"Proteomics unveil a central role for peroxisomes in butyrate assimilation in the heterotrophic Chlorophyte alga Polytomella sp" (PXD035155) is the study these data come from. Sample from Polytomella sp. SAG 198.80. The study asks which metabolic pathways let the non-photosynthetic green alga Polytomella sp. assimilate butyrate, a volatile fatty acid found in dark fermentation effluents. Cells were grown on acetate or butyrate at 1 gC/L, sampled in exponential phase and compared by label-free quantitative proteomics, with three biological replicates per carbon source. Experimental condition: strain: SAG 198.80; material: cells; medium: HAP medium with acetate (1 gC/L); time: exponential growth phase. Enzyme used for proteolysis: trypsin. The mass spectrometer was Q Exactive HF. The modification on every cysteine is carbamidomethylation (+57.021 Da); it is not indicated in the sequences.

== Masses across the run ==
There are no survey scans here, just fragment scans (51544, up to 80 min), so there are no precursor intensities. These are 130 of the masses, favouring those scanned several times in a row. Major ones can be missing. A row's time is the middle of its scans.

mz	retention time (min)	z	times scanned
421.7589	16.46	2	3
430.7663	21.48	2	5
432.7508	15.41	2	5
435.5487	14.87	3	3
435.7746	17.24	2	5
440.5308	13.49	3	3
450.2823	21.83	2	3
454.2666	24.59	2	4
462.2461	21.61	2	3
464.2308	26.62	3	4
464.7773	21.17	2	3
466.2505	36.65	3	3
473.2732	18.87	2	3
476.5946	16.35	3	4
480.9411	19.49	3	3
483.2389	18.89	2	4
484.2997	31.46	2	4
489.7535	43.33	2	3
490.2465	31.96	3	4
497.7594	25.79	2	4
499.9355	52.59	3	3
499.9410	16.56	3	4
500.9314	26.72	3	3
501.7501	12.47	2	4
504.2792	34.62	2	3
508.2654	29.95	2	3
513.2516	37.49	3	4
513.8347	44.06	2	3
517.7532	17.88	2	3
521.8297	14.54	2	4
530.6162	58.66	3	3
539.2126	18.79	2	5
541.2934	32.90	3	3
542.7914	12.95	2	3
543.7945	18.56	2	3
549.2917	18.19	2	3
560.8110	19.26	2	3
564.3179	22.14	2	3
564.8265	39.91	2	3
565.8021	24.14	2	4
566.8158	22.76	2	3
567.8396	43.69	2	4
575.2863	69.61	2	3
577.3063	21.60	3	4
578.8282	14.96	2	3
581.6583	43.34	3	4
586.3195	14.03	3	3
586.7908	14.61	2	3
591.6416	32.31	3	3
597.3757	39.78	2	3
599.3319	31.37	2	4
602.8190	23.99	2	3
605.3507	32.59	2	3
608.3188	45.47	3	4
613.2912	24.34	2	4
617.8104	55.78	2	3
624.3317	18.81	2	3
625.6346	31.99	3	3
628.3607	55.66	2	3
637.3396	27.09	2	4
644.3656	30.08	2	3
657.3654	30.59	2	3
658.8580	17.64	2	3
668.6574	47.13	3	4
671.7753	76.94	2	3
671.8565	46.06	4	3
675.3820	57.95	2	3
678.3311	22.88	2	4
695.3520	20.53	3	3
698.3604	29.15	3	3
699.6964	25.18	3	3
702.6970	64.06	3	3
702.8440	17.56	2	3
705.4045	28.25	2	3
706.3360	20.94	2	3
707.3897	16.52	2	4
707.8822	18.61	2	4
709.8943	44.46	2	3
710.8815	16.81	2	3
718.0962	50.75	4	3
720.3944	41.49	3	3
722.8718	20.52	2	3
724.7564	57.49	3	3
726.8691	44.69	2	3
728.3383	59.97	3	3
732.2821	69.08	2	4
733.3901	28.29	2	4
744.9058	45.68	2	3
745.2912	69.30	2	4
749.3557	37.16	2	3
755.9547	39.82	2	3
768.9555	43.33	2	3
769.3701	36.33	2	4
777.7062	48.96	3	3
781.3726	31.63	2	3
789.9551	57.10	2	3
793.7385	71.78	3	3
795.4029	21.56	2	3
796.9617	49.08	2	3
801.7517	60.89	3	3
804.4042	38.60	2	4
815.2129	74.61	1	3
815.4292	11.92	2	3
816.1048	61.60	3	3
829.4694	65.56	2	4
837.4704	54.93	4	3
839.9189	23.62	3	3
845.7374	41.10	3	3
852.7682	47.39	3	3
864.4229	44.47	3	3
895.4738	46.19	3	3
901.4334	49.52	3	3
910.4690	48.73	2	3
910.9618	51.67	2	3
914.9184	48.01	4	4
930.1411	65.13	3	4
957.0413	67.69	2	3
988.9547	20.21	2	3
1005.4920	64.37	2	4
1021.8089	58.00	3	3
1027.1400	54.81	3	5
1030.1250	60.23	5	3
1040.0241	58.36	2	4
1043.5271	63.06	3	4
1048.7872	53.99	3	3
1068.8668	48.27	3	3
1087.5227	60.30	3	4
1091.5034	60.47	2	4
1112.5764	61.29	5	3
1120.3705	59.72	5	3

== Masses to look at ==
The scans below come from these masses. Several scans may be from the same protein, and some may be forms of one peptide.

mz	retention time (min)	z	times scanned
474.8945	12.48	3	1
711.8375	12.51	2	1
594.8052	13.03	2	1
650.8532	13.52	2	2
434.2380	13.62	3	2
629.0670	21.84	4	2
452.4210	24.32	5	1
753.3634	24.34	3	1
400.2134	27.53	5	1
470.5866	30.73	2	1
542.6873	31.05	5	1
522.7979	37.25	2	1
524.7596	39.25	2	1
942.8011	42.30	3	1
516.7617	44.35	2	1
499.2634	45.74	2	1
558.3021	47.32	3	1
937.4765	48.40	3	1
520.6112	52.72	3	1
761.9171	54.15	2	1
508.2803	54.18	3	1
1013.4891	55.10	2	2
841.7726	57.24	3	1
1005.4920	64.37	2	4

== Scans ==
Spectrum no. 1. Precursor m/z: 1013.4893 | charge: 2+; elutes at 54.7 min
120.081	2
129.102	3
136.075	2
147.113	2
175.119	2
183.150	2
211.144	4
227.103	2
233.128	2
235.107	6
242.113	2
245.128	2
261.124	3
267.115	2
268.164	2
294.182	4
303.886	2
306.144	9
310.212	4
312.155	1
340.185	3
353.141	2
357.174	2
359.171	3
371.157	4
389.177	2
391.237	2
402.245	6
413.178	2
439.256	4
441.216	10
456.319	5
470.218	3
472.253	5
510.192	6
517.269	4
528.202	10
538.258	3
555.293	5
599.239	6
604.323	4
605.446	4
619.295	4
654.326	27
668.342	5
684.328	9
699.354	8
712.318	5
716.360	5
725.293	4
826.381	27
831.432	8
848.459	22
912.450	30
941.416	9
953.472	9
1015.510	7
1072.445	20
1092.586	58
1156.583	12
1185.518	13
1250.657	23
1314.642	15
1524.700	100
Peptide: APGSGNDISAPFPFNLM(ox)FK
Posterior probability: 0.90
Peak assignments: {"y1+": 147.113, "y2+": 294.182, "y3+": 441.216, "y5+": 668.342, "y7+": 912.450, "y9+": 1156.583, "y11+": 1314.642, "b7+": 599.239, "b8+": 712.318, "y1-H2O+": 129.102, "y7-CH4SO+": 848.459, "y9-CH4SO+": 1092.586, "y11-CH4SO+": 1250.657, "a8+": 684.328, "F immonium": 120.081}

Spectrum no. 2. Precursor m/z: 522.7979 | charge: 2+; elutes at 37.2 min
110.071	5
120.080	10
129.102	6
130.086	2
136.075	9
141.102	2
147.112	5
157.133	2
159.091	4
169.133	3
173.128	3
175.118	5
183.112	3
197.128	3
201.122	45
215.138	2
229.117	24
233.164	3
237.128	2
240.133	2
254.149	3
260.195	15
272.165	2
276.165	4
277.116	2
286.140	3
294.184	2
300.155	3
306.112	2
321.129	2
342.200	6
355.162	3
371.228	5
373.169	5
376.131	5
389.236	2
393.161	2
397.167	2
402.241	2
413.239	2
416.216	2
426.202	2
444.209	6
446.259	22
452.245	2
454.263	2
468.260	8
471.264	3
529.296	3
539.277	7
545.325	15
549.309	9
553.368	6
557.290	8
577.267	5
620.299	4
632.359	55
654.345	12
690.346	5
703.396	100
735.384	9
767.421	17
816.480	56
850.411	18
Peptide: DLLASVGELK
Posterior probability: 0.99
Peak assignments: {"y1+": 147.112, "y2+": 260.195, "y3+": 389.236, "y4+": 446.259, "y5+": 545.325, "y6+": 632.359, "y7+": 703.396, "y8+": 816.480, "b2+": 229.117, "b3+": 342.200, "b4+": 413.239, "y1-H2O+": 129.102, "y1-NH3+": 130.086, "y3-H2O+": 371.228, "a2+": 201.122, "VGE internal": 286.140, "GEL internal": 300.155, "SVGE internal": 373.169}

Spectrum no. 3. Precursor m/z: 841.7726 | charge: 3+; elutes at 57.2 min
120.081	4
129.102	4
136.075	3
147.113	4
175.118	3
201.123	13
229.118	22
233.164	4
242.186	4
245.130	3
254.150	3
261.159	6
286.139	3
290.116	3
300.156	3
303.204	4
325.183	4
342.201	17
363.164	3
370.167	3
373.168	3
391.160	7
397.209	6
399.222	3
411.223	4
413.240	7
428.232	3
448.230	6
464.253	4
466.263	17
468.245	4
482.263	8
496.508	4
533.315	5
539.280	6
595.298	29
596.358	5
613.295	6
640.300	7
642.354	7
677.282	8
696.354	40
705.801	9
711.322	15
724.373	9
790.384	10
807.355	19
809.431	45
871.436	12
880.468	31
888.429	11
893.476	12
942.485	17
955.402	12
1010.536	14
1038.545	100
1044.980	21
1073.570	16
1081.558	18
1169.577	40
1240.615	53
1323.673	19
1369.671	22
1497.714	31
Against scan 2, this peptide measures about 1478.71 Da heavier. Recurring here: that scan's b2+, b3+, b4+ and y1+.
Peptide: DLLASVGELKQEAMGTALTEYGVK
Posterior probability: 0.98
Peak assignments: {"y1+": 147.113, "y3+": 303.204, "y4+": 466.263, "y5+": 595.298, "y6+": 696.354, "y7+": 809.431, "y8+": 880.468, "y10+": 1038.545, "y11+": 1169.577, "y12+": 1240.615, "y13+": 1369.671, "y14+": 1497.714, "b2+": 229.118, "b3+": 342.201, "b4+": 413.240, "b12++": 642.354, "y1-H2O+": 129.102, "b5-H2O+": 482.263, "a2+": 201.123, "LK internal": 242.186, "VGE internal": 286.139, "MGT internal": 290.116, "GEL internal": 300.156, "SVGE internal": 373.168, "VGEL internal": 399.222, "Y immonium": 136.075}

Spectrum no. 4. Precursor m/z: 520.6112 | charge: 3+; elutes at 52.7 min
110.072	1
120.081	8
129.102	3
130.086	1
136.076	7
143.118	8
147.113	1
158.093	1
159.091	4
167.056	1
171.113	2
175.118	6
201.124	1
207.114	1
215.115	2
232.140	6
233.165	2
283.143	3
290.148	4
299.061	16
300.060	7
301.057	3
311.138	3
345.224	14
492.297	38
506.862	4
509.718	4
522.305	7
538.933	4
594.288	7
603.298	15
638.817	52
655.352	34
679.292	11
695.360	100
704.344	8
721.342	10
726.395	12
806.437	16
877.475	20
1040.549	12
Peptide: GIIANETLAYFIGR + a sodium ion in place of a proton (+21.982 Da) (site open)
Posterior probability: 0.90
Peak assignments: {"y1+": 175.118, "y2+": 232.140, "y3+": 345.224, "y4+": 492.297, "y5+": 655.352, "y6+": 726.395, "y10++": 603.298, "y11++": 638.817, "y12++": 695.360, "b2+": 171.113, "b7+": 721.342, "y1-NH3+": 158.093, "y2-NH3+": 215.115, "y10-H2O++": 594.288, "a2+": 143.118, "YF-CO internal": 283.143, "YF internal": 311.138, "F immonium": 120.081, "Y immonium": 136.076}

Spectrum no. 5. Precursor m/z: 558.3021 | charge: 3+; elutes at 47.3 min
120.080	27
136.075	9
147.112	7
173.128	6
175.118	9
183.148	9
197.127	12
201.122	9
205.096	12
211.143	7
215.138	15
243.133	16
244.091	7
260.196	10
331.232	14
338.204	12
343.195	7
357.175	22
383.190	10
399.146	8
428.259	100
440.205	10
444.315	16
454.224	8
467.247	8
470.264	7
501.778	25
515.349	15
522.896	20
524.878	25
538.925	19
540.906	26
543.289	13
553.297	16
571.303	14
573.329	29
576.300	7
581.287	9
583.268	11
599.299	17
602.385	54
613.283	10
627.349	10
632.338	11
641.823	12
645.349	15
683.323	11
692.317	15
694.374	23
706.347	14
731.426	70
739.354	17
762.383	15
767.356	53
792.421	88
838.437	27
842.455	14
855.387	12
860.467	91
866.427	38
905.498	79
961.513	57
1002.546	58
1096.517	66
Peptide: ELLENLTEESALALK
Posterior probability: 0.99
Peak assignments: {"y1+": 147.112, "y2+": 260.196, "y3+": 331.232, "y4+": 444.315, "y5+": 515.349, "y6+": 602.385, "y7+": 731.426, "y8+": 860.467, "y9+": 961.513, "b2+": 243.133, "b5+": 599.299, "y8-H2O+": 842.455, "b3-H2O+": 338.204, "b4-H2O+": 467.247, "b5-H2O+": 581.287, "b6-H2O+": 694.374, "a2+": 215.138, "a5+": 571.303, "SALA internal": 343.195, "LEN internal": 357.175}

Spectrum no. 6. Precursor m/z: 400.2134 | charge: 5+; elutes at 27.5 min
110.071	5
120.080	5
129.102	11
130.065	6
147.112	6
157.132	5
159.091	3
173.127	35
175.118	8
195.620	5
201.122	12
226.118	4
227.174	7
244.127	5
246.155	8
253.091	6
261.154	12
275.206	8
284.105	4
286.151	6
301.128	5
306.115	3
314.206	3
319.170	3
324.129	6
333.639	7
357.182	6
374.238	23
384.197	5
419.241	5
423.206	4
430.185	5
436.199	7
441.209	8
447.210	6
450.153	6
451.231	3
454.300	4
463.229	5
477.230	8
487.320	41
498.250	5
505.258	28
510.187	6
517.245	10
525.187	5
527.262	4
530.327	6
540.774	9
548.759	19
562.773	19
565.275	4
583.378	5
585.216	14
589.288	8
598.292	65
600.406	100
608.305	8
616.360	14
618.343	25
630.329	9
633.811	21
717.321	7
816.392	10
Peptide: ADHLLEHHLEALLDDKK
Posterior probability: 0.99
Peak assignments: {"y1+": 147.112, "y2+": 275.206, "y3++": 195.620, "y4+": 505.258, "y5+": 618.343, "b3+": 324.129, "b7+": 816.392, "b8++": 477.230, "b10++": 598.292, "b11++": 633.811, "y1-H2O+": 129.102, "y4-H2O++": 244.127, "b3-H2O+": 306.115, "b10-H2O++": 589.288, "LEHH internal": 517.245, "H immonium": 110.071}

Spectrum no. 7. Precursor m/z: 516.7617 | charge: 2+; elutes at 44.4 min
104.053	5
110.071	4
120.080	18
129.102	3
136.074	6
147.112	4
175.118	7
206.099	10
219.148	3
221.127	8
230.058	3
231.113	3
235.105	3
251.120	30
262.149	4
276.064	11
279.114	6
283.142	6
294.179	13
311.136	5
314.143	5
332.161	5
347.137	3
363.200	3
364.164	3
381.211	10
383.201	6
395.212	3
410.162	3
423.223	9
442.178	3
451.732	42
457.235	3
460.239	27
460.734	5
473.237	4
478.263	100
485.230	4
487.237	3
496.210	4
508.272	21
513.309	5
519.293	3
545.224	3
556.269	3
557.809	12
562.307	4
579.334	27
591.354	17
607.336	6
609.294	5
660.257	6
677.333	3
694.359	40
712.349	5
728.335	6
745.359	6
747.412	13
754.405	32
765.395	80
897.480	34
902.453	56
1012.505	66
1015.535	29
Peptide: MFYLPSFK
Posterior probability: 0.99
Peak assignments: {"y1+": 147.112, "y2+": 294.179, "y3+": 381.211, "y4+": 478.263, "y5+": 591.354, "y6+": 754.405, "b2+": 279.114, "b3+": 442.178, "y1-H2O+": 129.102, "y3-H2O+": 363.200, "a2+": 251.120, "PSF internal": 332.161, "M immonium": 104.053, "F immonium": 120.080, "Y immonium": 136.074}

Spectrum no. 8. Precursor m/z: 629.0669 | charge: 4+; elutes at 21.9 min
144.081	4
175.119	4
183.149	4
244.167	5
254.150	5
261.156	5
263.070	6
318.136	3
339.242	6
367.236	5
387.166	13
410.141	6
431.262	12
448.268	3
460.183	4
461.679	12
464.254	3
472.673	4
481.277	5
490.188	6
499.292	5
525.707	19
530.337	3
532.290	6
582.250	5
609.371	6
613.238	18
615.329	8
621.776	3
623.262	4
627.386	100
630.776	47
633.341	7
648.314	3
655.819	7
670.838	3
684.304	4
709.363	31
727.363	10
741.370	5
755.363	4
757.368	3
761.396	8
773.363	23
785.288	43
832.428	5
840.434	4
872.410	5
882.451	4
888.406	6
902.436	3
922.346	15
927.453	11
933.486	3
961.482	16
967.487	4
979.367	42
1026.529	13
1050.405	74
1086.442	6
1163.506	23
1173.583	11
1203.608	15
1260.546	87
Peptide: VREFTQAEIEHFVSEDKSHPK
Posterior probability: 0.90
Peak assignments: {"y2+": 244.167, "y7+": 840.434, "y8+": 927.453, "y9+": 1026.529, "y10+": 1173.583, "y11++": 655.819, "b4+": 532.290, "b5+": 633.341, "b6+": 761.396, "b7+": 832.428, "b8+": 961.482, "b10+": 1203.608, "b11++": 670.838, "b19+++": 757.368, "b5-H2O+": 615.329, "a8+": 933.486}

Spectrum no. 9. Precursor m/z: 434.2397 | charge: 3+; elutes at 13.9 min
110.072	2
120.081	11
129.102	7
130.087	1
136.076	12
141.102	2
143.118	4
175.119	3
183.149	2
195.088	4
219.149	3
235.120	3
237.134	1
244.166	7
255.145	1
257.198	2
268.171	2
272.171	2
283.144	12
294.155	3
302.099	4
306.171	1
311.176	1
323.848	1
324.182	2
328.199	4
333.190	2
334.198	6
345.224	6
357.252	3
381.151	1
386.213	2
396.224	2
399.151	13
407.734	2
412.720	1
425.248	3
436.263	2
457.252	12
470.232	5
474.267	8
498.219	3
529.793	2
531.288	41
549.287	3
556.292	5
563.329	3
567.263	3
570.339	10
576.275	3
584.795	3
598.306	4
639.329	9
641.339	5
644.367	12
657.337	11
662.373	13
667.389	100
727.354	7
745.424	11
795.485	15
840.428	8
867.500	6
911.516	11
Peptide: KAQPMTLGEAVR
Posterior probability: 0.99
Peak assignments: {"y1+": 175.119, "y3+": 345.224, "y4+": 474.267, "y5+": 531.288, "y6+": 644.367, "y7+": 745.424, "b3+": 328.199, "b4+": 425.248, "b5+": 556.292, "b6+": 657.337, "b3-NH3+": 311.176, "b6-H2O+": 639.329, "b9-NH3++": 470.232}

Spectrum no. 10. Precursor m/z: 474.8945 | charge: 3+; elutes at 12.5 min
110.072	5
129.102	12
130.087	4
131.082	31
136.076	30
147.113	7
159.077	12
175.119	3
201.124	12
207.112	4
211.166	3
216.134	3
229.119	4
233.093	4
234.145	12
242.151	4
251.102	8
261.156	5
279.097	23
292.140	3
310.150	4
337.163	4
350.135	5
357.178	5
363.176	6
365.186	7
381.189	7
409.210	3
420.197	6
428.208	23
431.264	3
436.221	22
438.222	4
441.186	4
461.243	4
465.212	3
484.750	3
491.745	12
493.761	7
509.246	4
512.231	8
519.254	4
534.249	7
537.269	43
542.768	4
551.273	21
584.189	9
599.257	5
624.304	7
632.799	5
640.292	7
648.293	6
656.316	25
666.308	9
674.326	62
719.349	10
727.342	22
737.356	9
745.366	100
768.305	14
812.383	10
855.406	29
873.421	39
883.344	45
Peptide: SAYDLQAHTAMSK
Posterior probability: 0.99
Peak assignments: {"y1+": 147.113, "y2+": 234.145, "y3+": 365.186, "y4+": 436.221, "y5+": 537.269, "y6+": 674.326, "y7+": 745.366, "y8+": 873.421, "y9++": 493.761, "y10++": 551.273, "y11++": 632.799, "b2+": 159.077, "y1-H2O+": 129.102, "y1-NH3+": 130.087, "y2-H2O+": 216.134, "y5-H2O+": 519.254, "y6-H2O+": 656.316, "y8-H2O+": 855.406, "y8-H2O++": 428.208, "y9-H2O++": 484.750, "a2+": 131.082, "DL-CO internal": 201.124, "DL internal": 229.119, "LQ internal": 242.151, "YD-CO internal": 251.102, "YD internal": 279.097, "AHT-H2O internal": 292.140, "AHT internal": 310.150, "QAH internal": 337.163, "AYD internal": 350.135, "DLQ internal": 357.178, "AHTA internal": 381.189, "H immonium": 110.072, "Y immonium": 136.076}

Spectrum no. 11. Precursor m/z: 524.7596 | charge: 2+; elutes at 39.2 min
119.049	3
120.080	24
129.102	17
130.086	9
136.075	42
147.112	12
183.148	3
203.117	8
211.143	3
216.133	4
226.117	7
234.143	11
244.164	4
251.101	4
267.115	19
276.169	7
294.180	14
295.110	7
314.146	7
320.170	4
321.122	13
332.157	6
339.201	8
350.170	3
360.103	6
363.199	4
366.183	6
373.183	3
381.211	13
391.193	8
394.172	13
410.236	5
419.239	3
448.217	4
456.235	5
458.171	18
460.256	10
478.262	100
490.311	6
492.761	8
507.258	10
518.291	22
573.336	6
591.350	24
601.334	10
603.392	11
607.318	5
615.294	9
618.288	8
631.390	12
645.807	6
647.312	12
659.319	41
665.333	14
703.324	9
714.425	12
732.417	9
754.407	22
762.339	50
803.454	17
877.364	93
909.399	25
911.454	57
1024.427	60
Relative to scan 7, this peptide measures about 16.00 Da heavier. Shared peaks include that scan's y1+, y2+, y3+, y4+, y5+ and y6+. Moved by the same mass: that scan's b2+ to 295.110, b3+ to 458.171.
Peptide: M(ox)FYLPSFK
Posterior probability: 0.99
Peak assignments: {"y1+": 147.112, "y2+": 294.180, "y3+": 381.211, "y4+": 478.262, "y5+": 591.350, "y6+": 754.407, "b2+": 295.110, "b3+": 458.171, "y1-H2O+": 129.102, "y1-NH3+": 130.086, "y2-H2O+": 276.169, "y3-H2O+": 363.199, "y4-H2O+": 460.256, "y5-H2O+": 573.336, "b3-CH4SO+": 394.172, "b4-CH4SO+": 507.258, "a2+": 267.115, "p-CH4SO++": 492.761, "PSF-H2O internal": 314.146, "PSF internal": 332.157, "F immonium": 120.080, "Y immonium": 136.075}

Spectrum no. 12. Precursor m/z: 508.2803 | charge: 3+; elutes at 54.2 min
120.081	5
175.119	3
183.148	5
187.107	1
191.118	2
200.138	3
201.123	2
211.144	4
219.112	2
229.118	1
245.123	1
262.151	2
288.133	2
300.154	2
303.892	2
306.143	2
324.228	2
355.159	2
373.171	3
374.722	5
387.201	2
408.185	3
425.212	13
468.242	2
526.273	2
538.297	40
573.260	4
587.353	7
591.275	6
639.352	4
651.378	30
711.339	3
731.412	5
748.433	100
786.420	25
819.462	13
Peptide: FASVADLAPLLYSR
Posterior probability: 0.99
Peak assignments: {"y1+": 175.119, "y2+": 262.151, "y3+": 425.212, "y4+": 538.297, "y5+": 651.378, "y6+": 748.433, "y6++": 374.722, "y7+": 819.462, "b2+": 219.112, "b3+": 306.143, "b6+": 591.275, "y2-NH3+": 245.123, "y3-NH3+": 408.185, "y6-NH3+": 731.412, "b3-H2O+": 288.133, "b4-H2O+": 387.201, "b6-H2O+": 573.260, "a2+": 191.118, "PL-CO internal": 183.148, "SV internal": 187.107, "DL-CO internal": 201.123, "PL internal": 211.144, "DL internal": 229.118, "ADL internal": 300.154, "PLL internal": 324.228, "SVAD internal": 373.171, "F immonium": 120.081}

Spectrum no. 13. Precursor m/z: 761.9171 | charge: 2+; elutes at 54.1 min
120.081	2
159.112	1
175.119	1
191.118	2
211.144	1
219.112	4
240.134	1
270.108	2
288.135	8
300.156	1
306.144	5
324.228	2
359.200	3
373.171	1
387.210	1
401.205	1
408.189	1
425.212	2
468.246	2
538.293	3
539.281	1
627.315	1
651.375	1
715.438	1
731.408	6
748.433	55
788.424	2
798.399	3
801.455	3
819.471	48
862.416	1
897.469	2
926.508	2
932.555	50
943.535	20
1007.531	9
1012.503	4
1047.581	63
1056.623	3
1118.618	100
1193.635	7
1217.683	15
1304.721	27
Same neutral mass as scan 12, in a different charge state and at about the same time. Shared peaks include scan 12's b2+, b3+, y1+, y3+, y4+, y5+, y6+ and y7+.
Peptide: FASVADLAPLLYSR
Posterior probability: 0.99
Peak assignments: {"y1+": 175.119, "y3+": 425.212, "y4+": 538.293, "y5+": 651.375, "y6+": 748.433, "y7+": 819.471, "y8+": 932.555, "y9+": 1047.581, "y10+": 1118.618, "y11+": 1217.683, "y12+": 1304.721, "b2+": 219.112, "b3+": 306.144, "y3-NH3+": 408.189, "y6-NH3+": 731.408, "y7-H2O+": 801.455, "b3-H2O+": 288.135, "a2+": 191.118, "PL internal": 211.144, "ADL internal": 300.156, "PLL internal": 324.228, "SVAD internal": 373.171, "F immonium": 120.081}

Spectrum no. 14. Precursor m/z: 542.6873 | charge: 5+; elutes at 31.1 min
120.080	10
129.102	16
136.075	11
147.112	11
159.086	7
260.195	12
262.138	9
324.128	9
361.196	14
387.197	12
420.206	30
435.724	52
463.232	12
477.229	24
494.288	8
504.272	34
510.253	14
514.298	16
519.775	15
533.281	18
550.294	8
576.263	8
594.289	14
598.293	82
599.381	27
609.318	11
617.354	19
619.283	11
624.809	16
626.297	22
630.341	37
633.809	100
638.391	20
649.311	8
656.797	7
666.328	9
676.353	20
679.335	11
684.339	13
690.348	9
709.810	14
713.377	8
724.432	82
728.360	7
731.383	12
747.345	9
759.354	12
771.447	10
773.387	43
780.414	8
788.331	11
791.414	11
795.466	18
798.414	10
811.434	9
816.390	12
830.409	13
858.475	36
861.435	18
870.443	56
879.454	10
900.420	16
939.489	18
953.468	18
Against scan 6, the neutral mass is about 712.37 Da heavier. Recurring here: scan 6's b3+, b7+, b8++, b10++, b11++ and y1+.
Peptide: ADHLLEHHLEALLDDKKTPLSADK
Posterior probability: 0.99
Peak assignments: {"y1+": 147.112, "y2+": 262.138, "y4+": 420.206, "y6+": 630.341, "y7+": 731.383, "y9++": 494.288, "y11++": 609.318, "b3+": 324.128, "b5+": 550.294, "b6+": 679.335, "b7+": 816.390, "b8++": 477.229, "b10++": 598.293, "b11++": 633.809, "b12++": 690.348, "y1-H2O+": 129.102, "y7-H2O+": 713.377, "b11-H2O++": 624.809}

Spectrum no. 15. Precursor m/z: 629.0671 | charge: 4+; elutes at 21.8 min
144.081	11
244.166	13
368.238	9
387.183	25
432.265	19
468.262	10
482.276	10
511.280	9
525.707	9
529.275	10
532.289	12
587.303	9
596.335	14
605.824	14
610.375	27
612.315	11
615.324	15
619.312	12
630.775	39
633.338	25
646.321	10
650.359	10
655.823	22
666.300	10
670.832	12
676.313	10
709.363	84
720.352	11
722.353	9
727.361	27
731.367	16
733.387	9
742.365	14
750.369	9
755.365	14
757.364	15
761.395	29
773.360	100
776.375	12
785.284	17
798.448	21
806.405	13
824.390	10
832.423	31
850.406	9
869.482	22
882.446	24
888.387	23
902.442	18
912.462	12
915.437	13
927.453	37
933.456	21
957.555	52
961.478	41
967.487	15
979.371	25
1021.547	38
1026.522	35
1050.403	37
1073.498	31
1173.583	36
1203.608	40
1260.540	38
The same precursor as scan 8 and at about the same time. Recurring here: scan 8's b10+, b11++, b19+++, y2+, y8+, y9+, y10+ and y11++.
Peptide: VREFTQAEIEHFVSEDKSHPK
Posterior probability: 0.99
Peak assignments: {"y2+": 244.166, "y4+": 468.262, "y8+": 927.453, "y9+": 1026.522, "y10+": 1173.583, "y10++": 587.303, "y11++": 655.823, "y12++": 720.352, "b4+": 532.289, "b5+": 633.338, "b6+": 761.395, "b7+": 832.423, "b8+": 961.478, "b10+": 1203.608, "b11++": 670.832, "b19+++": 757.364, "b5-H2O+": 615.324, "b9-NH3++": 529.275}

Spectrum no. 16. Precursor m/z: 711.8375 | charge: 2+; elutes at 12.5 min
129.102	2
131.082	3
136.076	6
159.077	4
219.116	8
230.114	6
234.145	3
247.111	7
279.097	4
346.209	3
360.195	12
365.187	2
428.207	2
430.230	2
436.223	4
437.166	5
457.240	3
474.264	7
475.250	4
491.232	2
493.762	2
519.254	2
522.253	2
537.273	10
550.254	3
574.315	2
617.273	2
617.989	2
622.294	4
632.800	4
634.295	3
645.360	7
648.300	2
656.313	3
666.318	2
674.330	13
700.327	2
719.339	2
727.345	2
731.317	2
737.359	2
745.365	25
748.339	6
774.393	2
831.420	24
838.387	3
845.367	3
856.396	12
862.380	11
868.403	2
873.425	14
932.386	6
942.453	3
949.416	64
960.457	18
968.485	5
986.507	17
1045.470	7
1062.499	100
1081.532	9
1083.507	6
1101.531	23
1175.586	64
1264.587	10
Same neutral mass as scan 10, in a different charge state and at about the same time. Recurring here: that scan's y3+, y4+, y5+, y6+, y7+, y8+, y9++ and y11++.
Peptide: SAYDLQAHTAMSK
Posterior probability: 0.99
Peak assignments: {"y2+": 234.145, "y3+": 365.187, "y4+": 436.223, "y5+": 537.273, "y6+": 674.330, "y7+": 745.365, "y8+": 873.425, "y9+": 986.507, "y9++": 493.762, "y10+": 1101.531, "y11+": 1264.587, "y11++": 632.800, "b2+": 159.077, "b4+": 437.166, "b5+": 550.254, "y1-H2O+": 129.102, "y5-H2O+": 519.254, "y6-H2O+": 656.313, "y7-H2O+": 727.345, "y8-NH3+": 856.396, "y8-H2O++": 428.207, "y9-H2O+": 968.485, "b8-H2O+": 868.403, "a2+": 131.082, "a5+": 522.253, "Y immonium": 136.076}

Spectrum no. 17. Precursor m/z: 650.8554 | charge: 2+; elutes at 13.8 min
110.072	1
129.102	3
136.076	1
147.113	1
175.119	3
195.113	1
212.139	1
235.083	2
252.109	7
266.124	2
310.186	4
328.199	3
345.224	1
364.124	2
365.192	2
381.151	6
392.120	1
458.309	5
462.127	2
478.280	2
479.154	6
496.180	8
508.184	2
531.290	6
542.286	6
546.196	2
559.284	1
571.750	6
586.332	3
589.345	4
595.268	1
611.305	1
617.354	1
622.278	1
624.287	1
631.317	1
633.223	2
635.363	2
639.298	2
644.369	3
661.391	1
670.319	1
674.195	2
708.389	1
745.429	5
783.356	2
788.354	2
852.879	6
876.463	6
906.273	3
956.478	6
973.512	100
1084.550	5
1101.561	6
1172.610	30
Same neutral mass as scan 9, in a different charge state and at about the same time. The peaks in common include scan 9's b3+, y1+, y3+, y5+, y6+ and y7+.
Peptide: KAQPMTLGEAVR
Posterior probability: 0.99
Peak assignments: {"y1+": 175.119, "y3+": 345.224, "y5+": 531.290, "y6+": 644.369, "y7+": 745.429, "y8+": 876.463, "y9+": 973.512, "y10+": 1101.561, "y11+": 1172.610, "b3+": 328.199, "b9+": 956.478, "y10-NH3+": 1084.550, "y10-H2O++": 542.286, "b3-H2O+": 310.186}

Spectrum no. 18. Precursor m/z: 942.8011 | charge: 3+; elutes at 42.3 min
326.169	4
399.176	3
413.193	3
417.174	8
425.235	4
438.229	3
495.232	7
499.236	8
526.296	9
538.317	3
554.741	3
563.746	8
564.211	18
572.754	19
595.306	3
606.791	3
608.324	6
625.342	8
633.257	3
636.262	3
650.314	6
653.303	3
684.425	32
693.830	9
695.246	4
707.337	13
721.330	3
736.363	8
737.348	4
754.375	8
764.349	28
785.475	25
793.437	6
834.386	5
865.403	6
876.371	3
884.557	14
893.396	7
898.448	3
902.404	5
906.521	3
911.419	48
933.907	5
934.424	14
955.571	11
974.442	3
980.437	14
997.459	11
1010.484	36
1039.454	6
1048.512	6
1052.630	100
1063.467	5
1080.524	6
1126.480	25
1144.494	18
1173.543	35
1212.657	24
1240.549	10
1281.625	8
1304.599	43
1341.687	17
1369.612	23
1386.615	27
Peptide: QHFVLEENM(ox)LEVECPAVTPEVVLK
Posterior probability: 0.99
Peak assignments: {"y6+": 684.425, "y7+": 785.475, "y8+": 884.557, "y9+": 955.571, "y10+": 1052.630, "y11+": 1212.657, "y12+": 1341.687, "b3+": 413.193, "b5+": 625.342, "b6+": 754.375, "b8+": 997.459, "b8++": 499.236, "b9+": 1144.494, "b9++": 572.754, "b11+": 1386.615, "b11++": 693.830, "b4-NH3+": 495.232, "b5-NH3+": 608.324, "b6-H2O+": 736.363, "b6-NH3+": 737.348, "b7-H2O+": 865.403, "b8-NH3+": 980.437, "b9-H2O+": 1126.480, "b9-H2O++": 563.746, "b10-NH3+": 1240.549, "b11-NH3+": 1369.612, "b18-NH3++": 1063.467, "PEV internal": 326.169, "PEVV internal": 425.235, "PEVVL internal": 538.317, "PAVTPE internal": 595.306}

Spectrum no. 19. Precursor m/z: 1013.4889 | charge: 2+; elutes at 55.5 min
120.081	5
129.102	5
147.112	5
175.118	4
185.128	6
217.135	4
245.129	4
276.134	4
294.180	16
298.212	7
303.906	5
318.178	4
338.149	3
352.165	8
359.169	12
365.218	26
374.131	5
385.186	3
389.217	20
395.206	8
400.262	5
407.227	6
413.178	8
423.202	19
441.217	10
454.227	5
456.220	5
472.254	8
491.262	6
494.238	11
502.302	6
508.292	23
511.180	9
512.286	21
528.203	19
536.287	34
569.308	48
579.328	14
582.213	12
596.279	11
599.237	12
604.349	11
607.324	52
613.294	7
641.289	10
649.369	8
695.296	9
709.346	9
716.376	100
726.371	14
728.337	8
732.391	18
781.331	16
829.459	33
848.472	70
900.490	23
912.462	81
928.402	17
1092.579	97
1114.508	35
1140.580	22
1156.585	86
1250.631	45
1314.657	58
Same precursor as scan 1. The peaks in common include that scan's b7+, y1+, y2+, y3+, y7+, y9+ and y11+.
Peptide: APGSGNDISAPFPFNLM(ox)FK
Posterior probability: 0.90
Peak assignments: {"y1+": 147.112, "y2+": 294.180, "y3+": 441.217, "y7+": 912.462, "y9+": 1156.585, "y11+": 1314.657, "b7+": 599.237, "b12+": 1114.508, "y1-H2O+": 129.102, "y3-H2O+": 423.202, "y4-H2O+": 536.287, "y9-CH4SO+": 1092.579, "b5-H2O+": 352.165, "b7-NH3+": 582.213, "b8-NH3+": 695.296, "PFN internal": 359.169, "SGND internal": 374.131, "PGSGN internal": 413.178, "PFNL internal": 472.254, "PGSGND internal": 528.203, "PFPFNL internal": 716.376, "F immonium": 120.081}

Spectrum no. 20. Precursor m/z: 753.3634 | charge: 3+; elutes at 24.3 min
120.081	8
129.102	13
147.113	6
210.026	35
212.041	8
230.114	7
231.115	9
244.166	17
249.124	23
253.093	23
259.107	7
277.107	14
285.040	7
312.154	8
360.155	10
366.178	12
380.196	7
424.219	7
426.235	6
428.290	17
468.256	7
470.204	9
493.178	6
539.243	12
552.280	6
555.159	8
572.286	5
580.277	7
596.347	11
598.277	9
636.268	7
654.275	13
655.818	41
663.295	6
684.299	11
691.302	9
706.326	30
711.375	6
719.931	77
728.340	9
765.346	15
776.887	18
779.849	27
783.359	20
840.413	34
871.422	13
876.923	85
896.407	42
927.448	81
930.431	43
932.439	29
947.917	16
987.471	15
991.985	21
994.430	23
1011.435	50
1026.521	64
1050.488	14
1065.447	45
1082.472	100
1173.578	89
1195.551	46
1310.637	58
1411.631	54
Compared with scan 8, this peptide measures about 255.17 Da lighter. The peaks in common include scan 8's y2+, y8+, y9+, y10+ and y11++.
Peptide: EFTQAEIEHFVSEDKSHPK
Posterior probability: 0.99
Peak assignments: {"y1+": 147.113, "y2+": 244.166, "y4+": 468.256, "y5+": 596.347, "y6+": 711.375, "y7+": 840.413, "y8+": 927.448, "y9+": 1026.521, "y10+": 1173.578, "y11+": 1310.637, "y11++": 655.818, "y13++": 776.887, "y15++": 876.923, "y1-H2O+": 129.102, "y16-NH3++": 932.439, "b2-H2O+": 259.107, "b3-H2O+": 360.155, "b8-H2O+": 930.431, "b13-H2O++": 765.346, "a2+": 249.124, "TQ internal": 230.114, "F immonium": 120.081}

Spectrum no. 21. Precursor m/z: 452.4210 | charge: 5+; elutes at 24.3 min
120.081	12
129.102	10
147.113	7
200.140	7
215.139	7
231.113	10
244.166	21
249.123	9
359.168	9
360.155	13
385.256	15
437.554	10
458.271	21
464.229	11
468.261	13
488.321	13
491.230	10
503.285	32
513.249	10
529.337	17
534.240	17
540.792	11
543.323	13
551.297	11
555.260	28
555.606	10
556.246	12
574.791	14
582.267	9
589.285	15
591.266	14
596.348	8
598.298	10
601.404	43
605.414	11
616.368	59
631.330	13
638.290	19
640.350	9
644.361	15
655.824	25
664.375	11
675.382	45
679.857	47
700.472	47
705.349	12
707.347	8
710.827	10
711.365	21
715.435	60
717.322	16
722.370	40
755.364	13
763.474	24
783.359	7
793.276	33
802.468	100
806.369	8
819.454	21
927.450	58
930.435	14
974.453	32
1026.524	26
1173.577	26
Same neutral mass as scan 20, in a different charge state and at about the same time. Shared peaks include that scan's y2+, y4+, y5+, y6+, y8+, y9+, y10+ and y11++.
Peptide: EFTQAEIEHFVSEDKSHPK
Posterior probability: 0.99
Peak assignments: {"y1+": 147.113, "y2+": 244.166, "y4+": 468.261, "y5+": 596.348, "y6+": 711.365, "y8+": 927.450, "y8++": 464.229, "y9+": 1026.524, "y10+": 1173.577, "y11++": 655.824, "y11+++": 437.554, "y1-H2O+": 129.102, "b3-H2O+": 360.155, "b8-H2O+": 930.435, "b9-H2O++": 534.240, "a2+": 249.123, "F immonium": 120.081}

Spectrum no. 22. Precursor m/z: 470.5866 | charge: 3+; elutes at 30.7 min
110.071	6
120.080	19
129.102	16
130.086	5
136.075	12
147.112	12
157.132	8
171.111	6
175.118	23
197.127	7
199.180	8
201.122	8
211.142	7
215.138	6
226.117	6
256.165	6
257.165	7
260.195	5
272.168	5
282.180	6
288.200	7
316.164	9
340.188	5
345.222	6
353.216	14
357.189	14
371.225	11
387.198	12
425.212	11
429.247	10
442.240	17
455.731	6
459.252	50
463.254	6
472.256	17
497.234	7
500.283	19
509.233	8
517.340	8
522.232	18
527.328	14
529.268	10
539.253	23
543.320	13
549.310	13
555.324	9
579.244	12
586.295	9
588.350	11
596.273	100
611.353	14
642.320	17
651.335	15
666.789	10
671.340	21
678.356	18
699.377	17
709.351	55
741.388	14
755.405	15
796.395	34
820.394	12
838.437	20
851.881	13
Peptide: LPFAAAQIGNSYR selected as M+2
Posterior probability: 0.99
Peak assignments: {"y1+": 175.118, "y3+": 425.212, "y4+": 539.253, "y5+": 596.273, "y6+": 709.351, "b2+": 211.142, "b4+": 429.247, "b5+": 500.283, "b7+": 699.377, "y5-NH3+": 579.244, "y7-NH3+": 820.394, "PFA internal": 316.164, "PFAA internal": 387.198, "PFAAAQ internal": 586.295, "F immonium": 120.080, "Y immonium": 136.075}

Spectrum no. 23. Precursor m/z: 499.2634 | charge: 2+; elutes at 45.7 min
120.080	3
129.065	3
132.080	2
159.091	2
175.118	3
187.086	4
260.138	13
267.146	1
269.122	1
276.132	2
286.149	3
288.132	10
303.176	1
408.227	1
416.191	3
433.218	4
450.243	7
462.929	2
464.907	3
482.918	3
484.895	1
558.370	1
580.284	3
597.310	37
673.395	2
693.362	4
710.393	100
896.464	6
Peptide: TWLFFQR
Posterior probability: 0.99
Peak assignments: {"y1+": 175.118, "y2+": 303.176, "y3+": 450.243, "y4+": 597.310, "y5+": 710.393, "y6+": 896.464, "b2+": 288.132, "y2-NH3+": 286.149, "y3-NH3+": 433.218, "y4-NH3+": 580.284, "y5-NH3+": 693.362, "a2+": 260.138, "FQ internal": 276.132, "LFF internal": 408.227, "F immonium": 120.080, "W immonium": 159.091}

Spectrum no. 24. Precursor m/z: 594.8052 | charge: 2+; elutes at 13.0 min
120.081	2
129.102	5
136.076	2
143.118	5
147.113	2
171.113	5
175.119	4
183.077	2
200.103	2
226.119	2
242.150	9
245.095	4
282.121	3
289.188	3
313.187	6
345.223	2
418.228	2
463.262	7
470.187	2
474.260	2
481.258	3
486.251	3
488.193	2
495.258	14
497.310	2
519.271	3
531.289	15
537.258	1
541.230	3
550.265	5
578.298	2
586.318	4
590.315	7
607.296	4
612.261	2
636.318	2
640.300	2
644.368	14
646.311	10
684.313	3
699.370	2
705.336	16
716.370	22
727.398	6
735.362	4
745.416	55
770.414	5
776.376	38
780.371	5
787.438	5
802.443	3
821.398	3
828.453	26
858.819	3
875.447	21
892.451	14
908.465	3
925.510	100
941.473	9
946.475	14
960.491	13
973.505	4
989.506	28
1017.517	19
Relative to scan 17, the neutral mass is about 112.10 Da lighter. The peaks in common include scan 17's y1+, y3+, y5+, y6+ and y7+.
Peptide: AQPM(ox)TLGEAVR
Posterior probability: 0.99
Peak assignments: {"y1+": 175.119, "y3+": 345.223, "y4+": 474.260, "y5+": 531.289, "y6+": 644.368, "y7+": 745.416, "y8+": 892.451, "y9+": 989.506, "y9++": 495.258, "b2+": 200.103, "y7-H2O+": 727.398, "y8-CH4SO+": 828.453, "y8-NH3+": 875.447, "y9-CH4SO+": 925.510, "y9-H2O++": 486.251, "b2-NH3+": 183.077, "b6-H2O+": 640.300}

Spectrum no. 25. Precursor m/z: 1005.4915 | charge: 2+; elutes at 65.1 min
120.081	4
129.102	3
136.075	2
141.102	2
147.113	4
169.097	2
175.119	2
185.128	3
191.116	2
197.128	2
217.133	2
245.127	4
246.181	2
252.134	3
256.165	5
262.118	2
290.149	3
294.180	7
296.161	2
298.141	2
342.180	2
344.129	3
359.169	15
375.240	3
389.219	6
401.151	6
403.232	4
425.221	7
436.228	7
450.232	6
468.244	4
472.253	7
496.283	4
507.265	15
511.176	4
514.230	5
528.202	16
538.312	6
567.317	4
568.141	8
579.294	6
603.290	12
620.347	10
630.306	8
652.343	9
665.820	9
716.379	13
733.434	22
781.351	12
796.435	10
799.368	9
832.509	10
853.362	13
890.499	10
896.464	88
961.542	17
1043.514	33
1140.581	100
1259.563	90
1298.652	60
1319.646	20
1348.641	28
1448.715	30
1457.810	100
Against scan 19, the neutral mass is about 15.99 Da lighter. Shared peaks include scan 19's y1+ and y2+. Moved by the same mass: scan 19's y3+ to 425.221, y7+ to 896.464, y9+ to 1140.581, y11+ to 1298.652.
Peptide: APGSGNDISAPFPFNLMFK
Posterior probability: 0.99
Peak assignments: {"y1+": 147.113, "y2+": 294.180, "y3+": 425.221, "y4+": 538.312, "y5+": 652.343, "y7+": 896.464, "y9+": 1140.581, "y11+": 1298.652, "b2+": 169.097, "b9+": 799.368, "y1-H2O+": 129.102, "b9-H2O+": 781.351, "b10-NH3+": 853.362, "a2+": 141.102, "PFP internal": 342.180, "PFN internal": 359.169, "PFNL internal": 472.253, "PGSGND internal": 528.202, "PFPFN internal": 603.290, "PFPFNL internal": 716.379, "F immonium": 120.081}

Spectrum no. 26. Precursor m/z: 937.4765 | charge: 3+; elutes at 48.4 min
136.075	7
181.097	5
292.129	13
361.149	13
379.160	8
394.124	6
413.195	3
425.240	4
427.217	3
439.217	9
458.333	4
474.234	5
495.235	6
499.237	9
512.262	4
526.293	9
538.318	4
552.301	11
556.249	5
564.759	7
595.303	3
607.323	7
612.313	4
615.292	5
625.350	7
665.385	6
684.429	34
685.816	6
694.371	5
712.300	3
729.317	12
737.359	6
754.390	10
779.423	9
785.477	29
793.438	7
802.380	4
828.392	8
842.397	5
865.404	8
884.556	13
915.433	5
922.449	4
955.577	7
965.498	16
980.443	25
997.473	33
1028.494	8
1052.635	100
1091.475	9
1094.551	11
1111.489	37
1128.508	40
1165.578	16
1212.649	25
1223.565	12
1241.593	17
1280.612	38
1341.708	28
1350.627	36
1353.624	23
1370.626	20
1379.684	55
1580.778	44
Compared with scan 18, the neutral mass is about 15.97 Da lighter. Shared peaks include scan 18's b8++, y6+, y7+, y8+, y9+, y10+, y11+ and y12+. Shifted by that mass, divided by the ion's charge: scan 18's b9+ to 1128.508, b9++ to 564.759, b11+ to 1370.626.
Peptide: QHFVLEENMLEVECPAVTPEVVLK
Posterior probability: 0.99
Peak assignments: {"y4+": 458.333, "y6+": 684.429, "y7+": 785.477, "y8+": 884.556, "y9+": 955.577, "y10+": 1052.635, "y11+": 1212.649, "y12+": 1341.708, "b3+": 413.195, "b4+": 512.262, "b5+": 625.350, "b6+": 754.390, "b8+": 997.473, "b8++": 499.237, "b9+": 1128.508, "b9++": 564.759, "b10+": 1241.593, "b11+": 1370.626, "b11++": 685.816, "b4-NH3+": 495.235, "b5-H2O+": 607.323, "b6-NH3+": 737.359, "b7-H2O+": 865.404, "b8-NH3+": 980.443, "b9-NH3+": 1111.489, "b9-NH3++": 556.249, "b10-H2O+": 1223.565, "b11-NH3+": 1353.624, "PEVV internal": 425.240, "VTPE internal": 427.217}
Probable second peptide in the scan: YQSIVDAEWNIIYEK (2+, m/z 935.96): b2+ 292.129, b3+ 379.160, y3+ 439.217, y4+ 552.301, y5+ 665.385, y8+ 1094.551, y10+ 1280.612, y11+ 1379.684

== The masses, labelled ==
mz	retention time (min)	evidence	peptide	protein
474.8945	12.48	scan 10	SAYDLQAHTAMSK	glycine--tRNA ligase (A0A7S0YAM2)
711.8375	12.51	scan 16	SAYDLQAHTAMSK	glycine--tRNA ligase (A0A7S0YAM2)
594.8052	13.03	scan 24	AQPM(ox)TLGEAVR	glycine--tRNA ligase (A0A7S0YAM2)
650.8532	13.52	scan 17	KAQPMTLGEAVR	glycine--tRNA ligase (A0A7S0YAM2)
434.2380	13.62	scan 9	KAQPMTLGEAVR	glycine--tRNA ligase (A0A7S0YAM2)
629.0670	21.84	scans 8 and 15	VREFTQAEIEHFVSEDKSHPK	glycine--tRNA ligase (A0A7S0YAM2)
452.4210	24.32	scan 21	EFTQAEIEHFVSEDKSHPK	glycine--tRNA ligase (A0A7S0YAM2)
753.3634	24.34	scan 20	EFTQAEIEHFVSEDKSHPK	glycine--tRNA ligase (A0A7S0YAM2)
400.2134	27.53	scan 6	ADHLLEHHLEALLDDKK	glycine--tRNA ligase (A0A7S0YAM2)
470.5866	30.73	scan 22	LPFAAAQIGNSYR selected as M+2	glycine--tRNA ligase (A0A7S0YAM2)
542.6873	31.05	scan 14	ADHLLEHHLEALLDDKKTPLSADK	glycine--tRNA ligase (A0A7S0YAM2)
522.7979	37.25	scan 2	DLLASVGELK	glycine--tRNA ligase (A0A7S0YAM2)
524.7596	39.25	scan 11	M(ox)FYLPSFK	glycine--tRNA ligase (A0A7S0YAM2)
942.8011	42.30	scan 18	QHFVLEENM(ox)LEVECPAVTPEVVLK	glycine--tRNA ligase (A0A7S0YAM2)
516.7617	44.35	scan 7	MFYLPSFK	glycine--tRNA ligase (A0A7S0YAM2)
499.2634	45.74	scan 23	TWLFFQR	glycine--tRNA ligase (A0A7S0YAM2)
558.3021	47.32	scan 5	ELLENLTEESALALK	glycine--tRNA ligase (A0A7S0YAM2)
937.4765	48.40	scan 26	QHFVLEENMLEVECPAVTPEVVLK	glycine--tRNA ligase (A0A7S0YAM2)
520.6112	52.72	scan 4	GIIANETLAYFIGR with a sodium ion in place of a proton (+21.982 Da) (unlocalised)	glycine--tRNA ligase (A0A7S0YAM2)
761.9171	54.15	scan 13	FASVADLAPLLYSR	glycine--tRNA ligase (A0A7S0YAM2)
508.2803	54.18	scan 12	FASVADLAPLLYSR	glycine--tRNA ligase (A0A7S0YAM2)
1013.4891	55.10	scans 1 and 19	APGSGNDISAPFPFNLM(ox)FK	glycine--tRNA ligase (A0A7S0YAM2)
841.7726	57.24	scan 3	DLLASVGELKQEAMGTALTEYGVK	glycine--tRNA ligase (A0A7S0YAM2)
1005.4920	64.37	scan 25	APGSGNDISAPFPFNLMFK	glycine--tRNA ligase (A0A7S0YAM2)

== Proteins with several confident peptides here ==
- Scans 1, 2, 3, 4, 5, 6, 7, 8, 9, 10, 11, 12, 13, 14, 15, 16, 17, 18, 19, 20, 21, 22, 23, 24, 25 and 26: 17 peptides of glycine--tRNA ligase (PPAR00522_LOCUS5943, A0A7S0YAM2, Polytomella parva). These scans cover residues 88-95, 123-146, 170-193, 199-241, 277-289, 301-335, 344-355, 357-377, 423-435 and 475-489 of its 505 residues.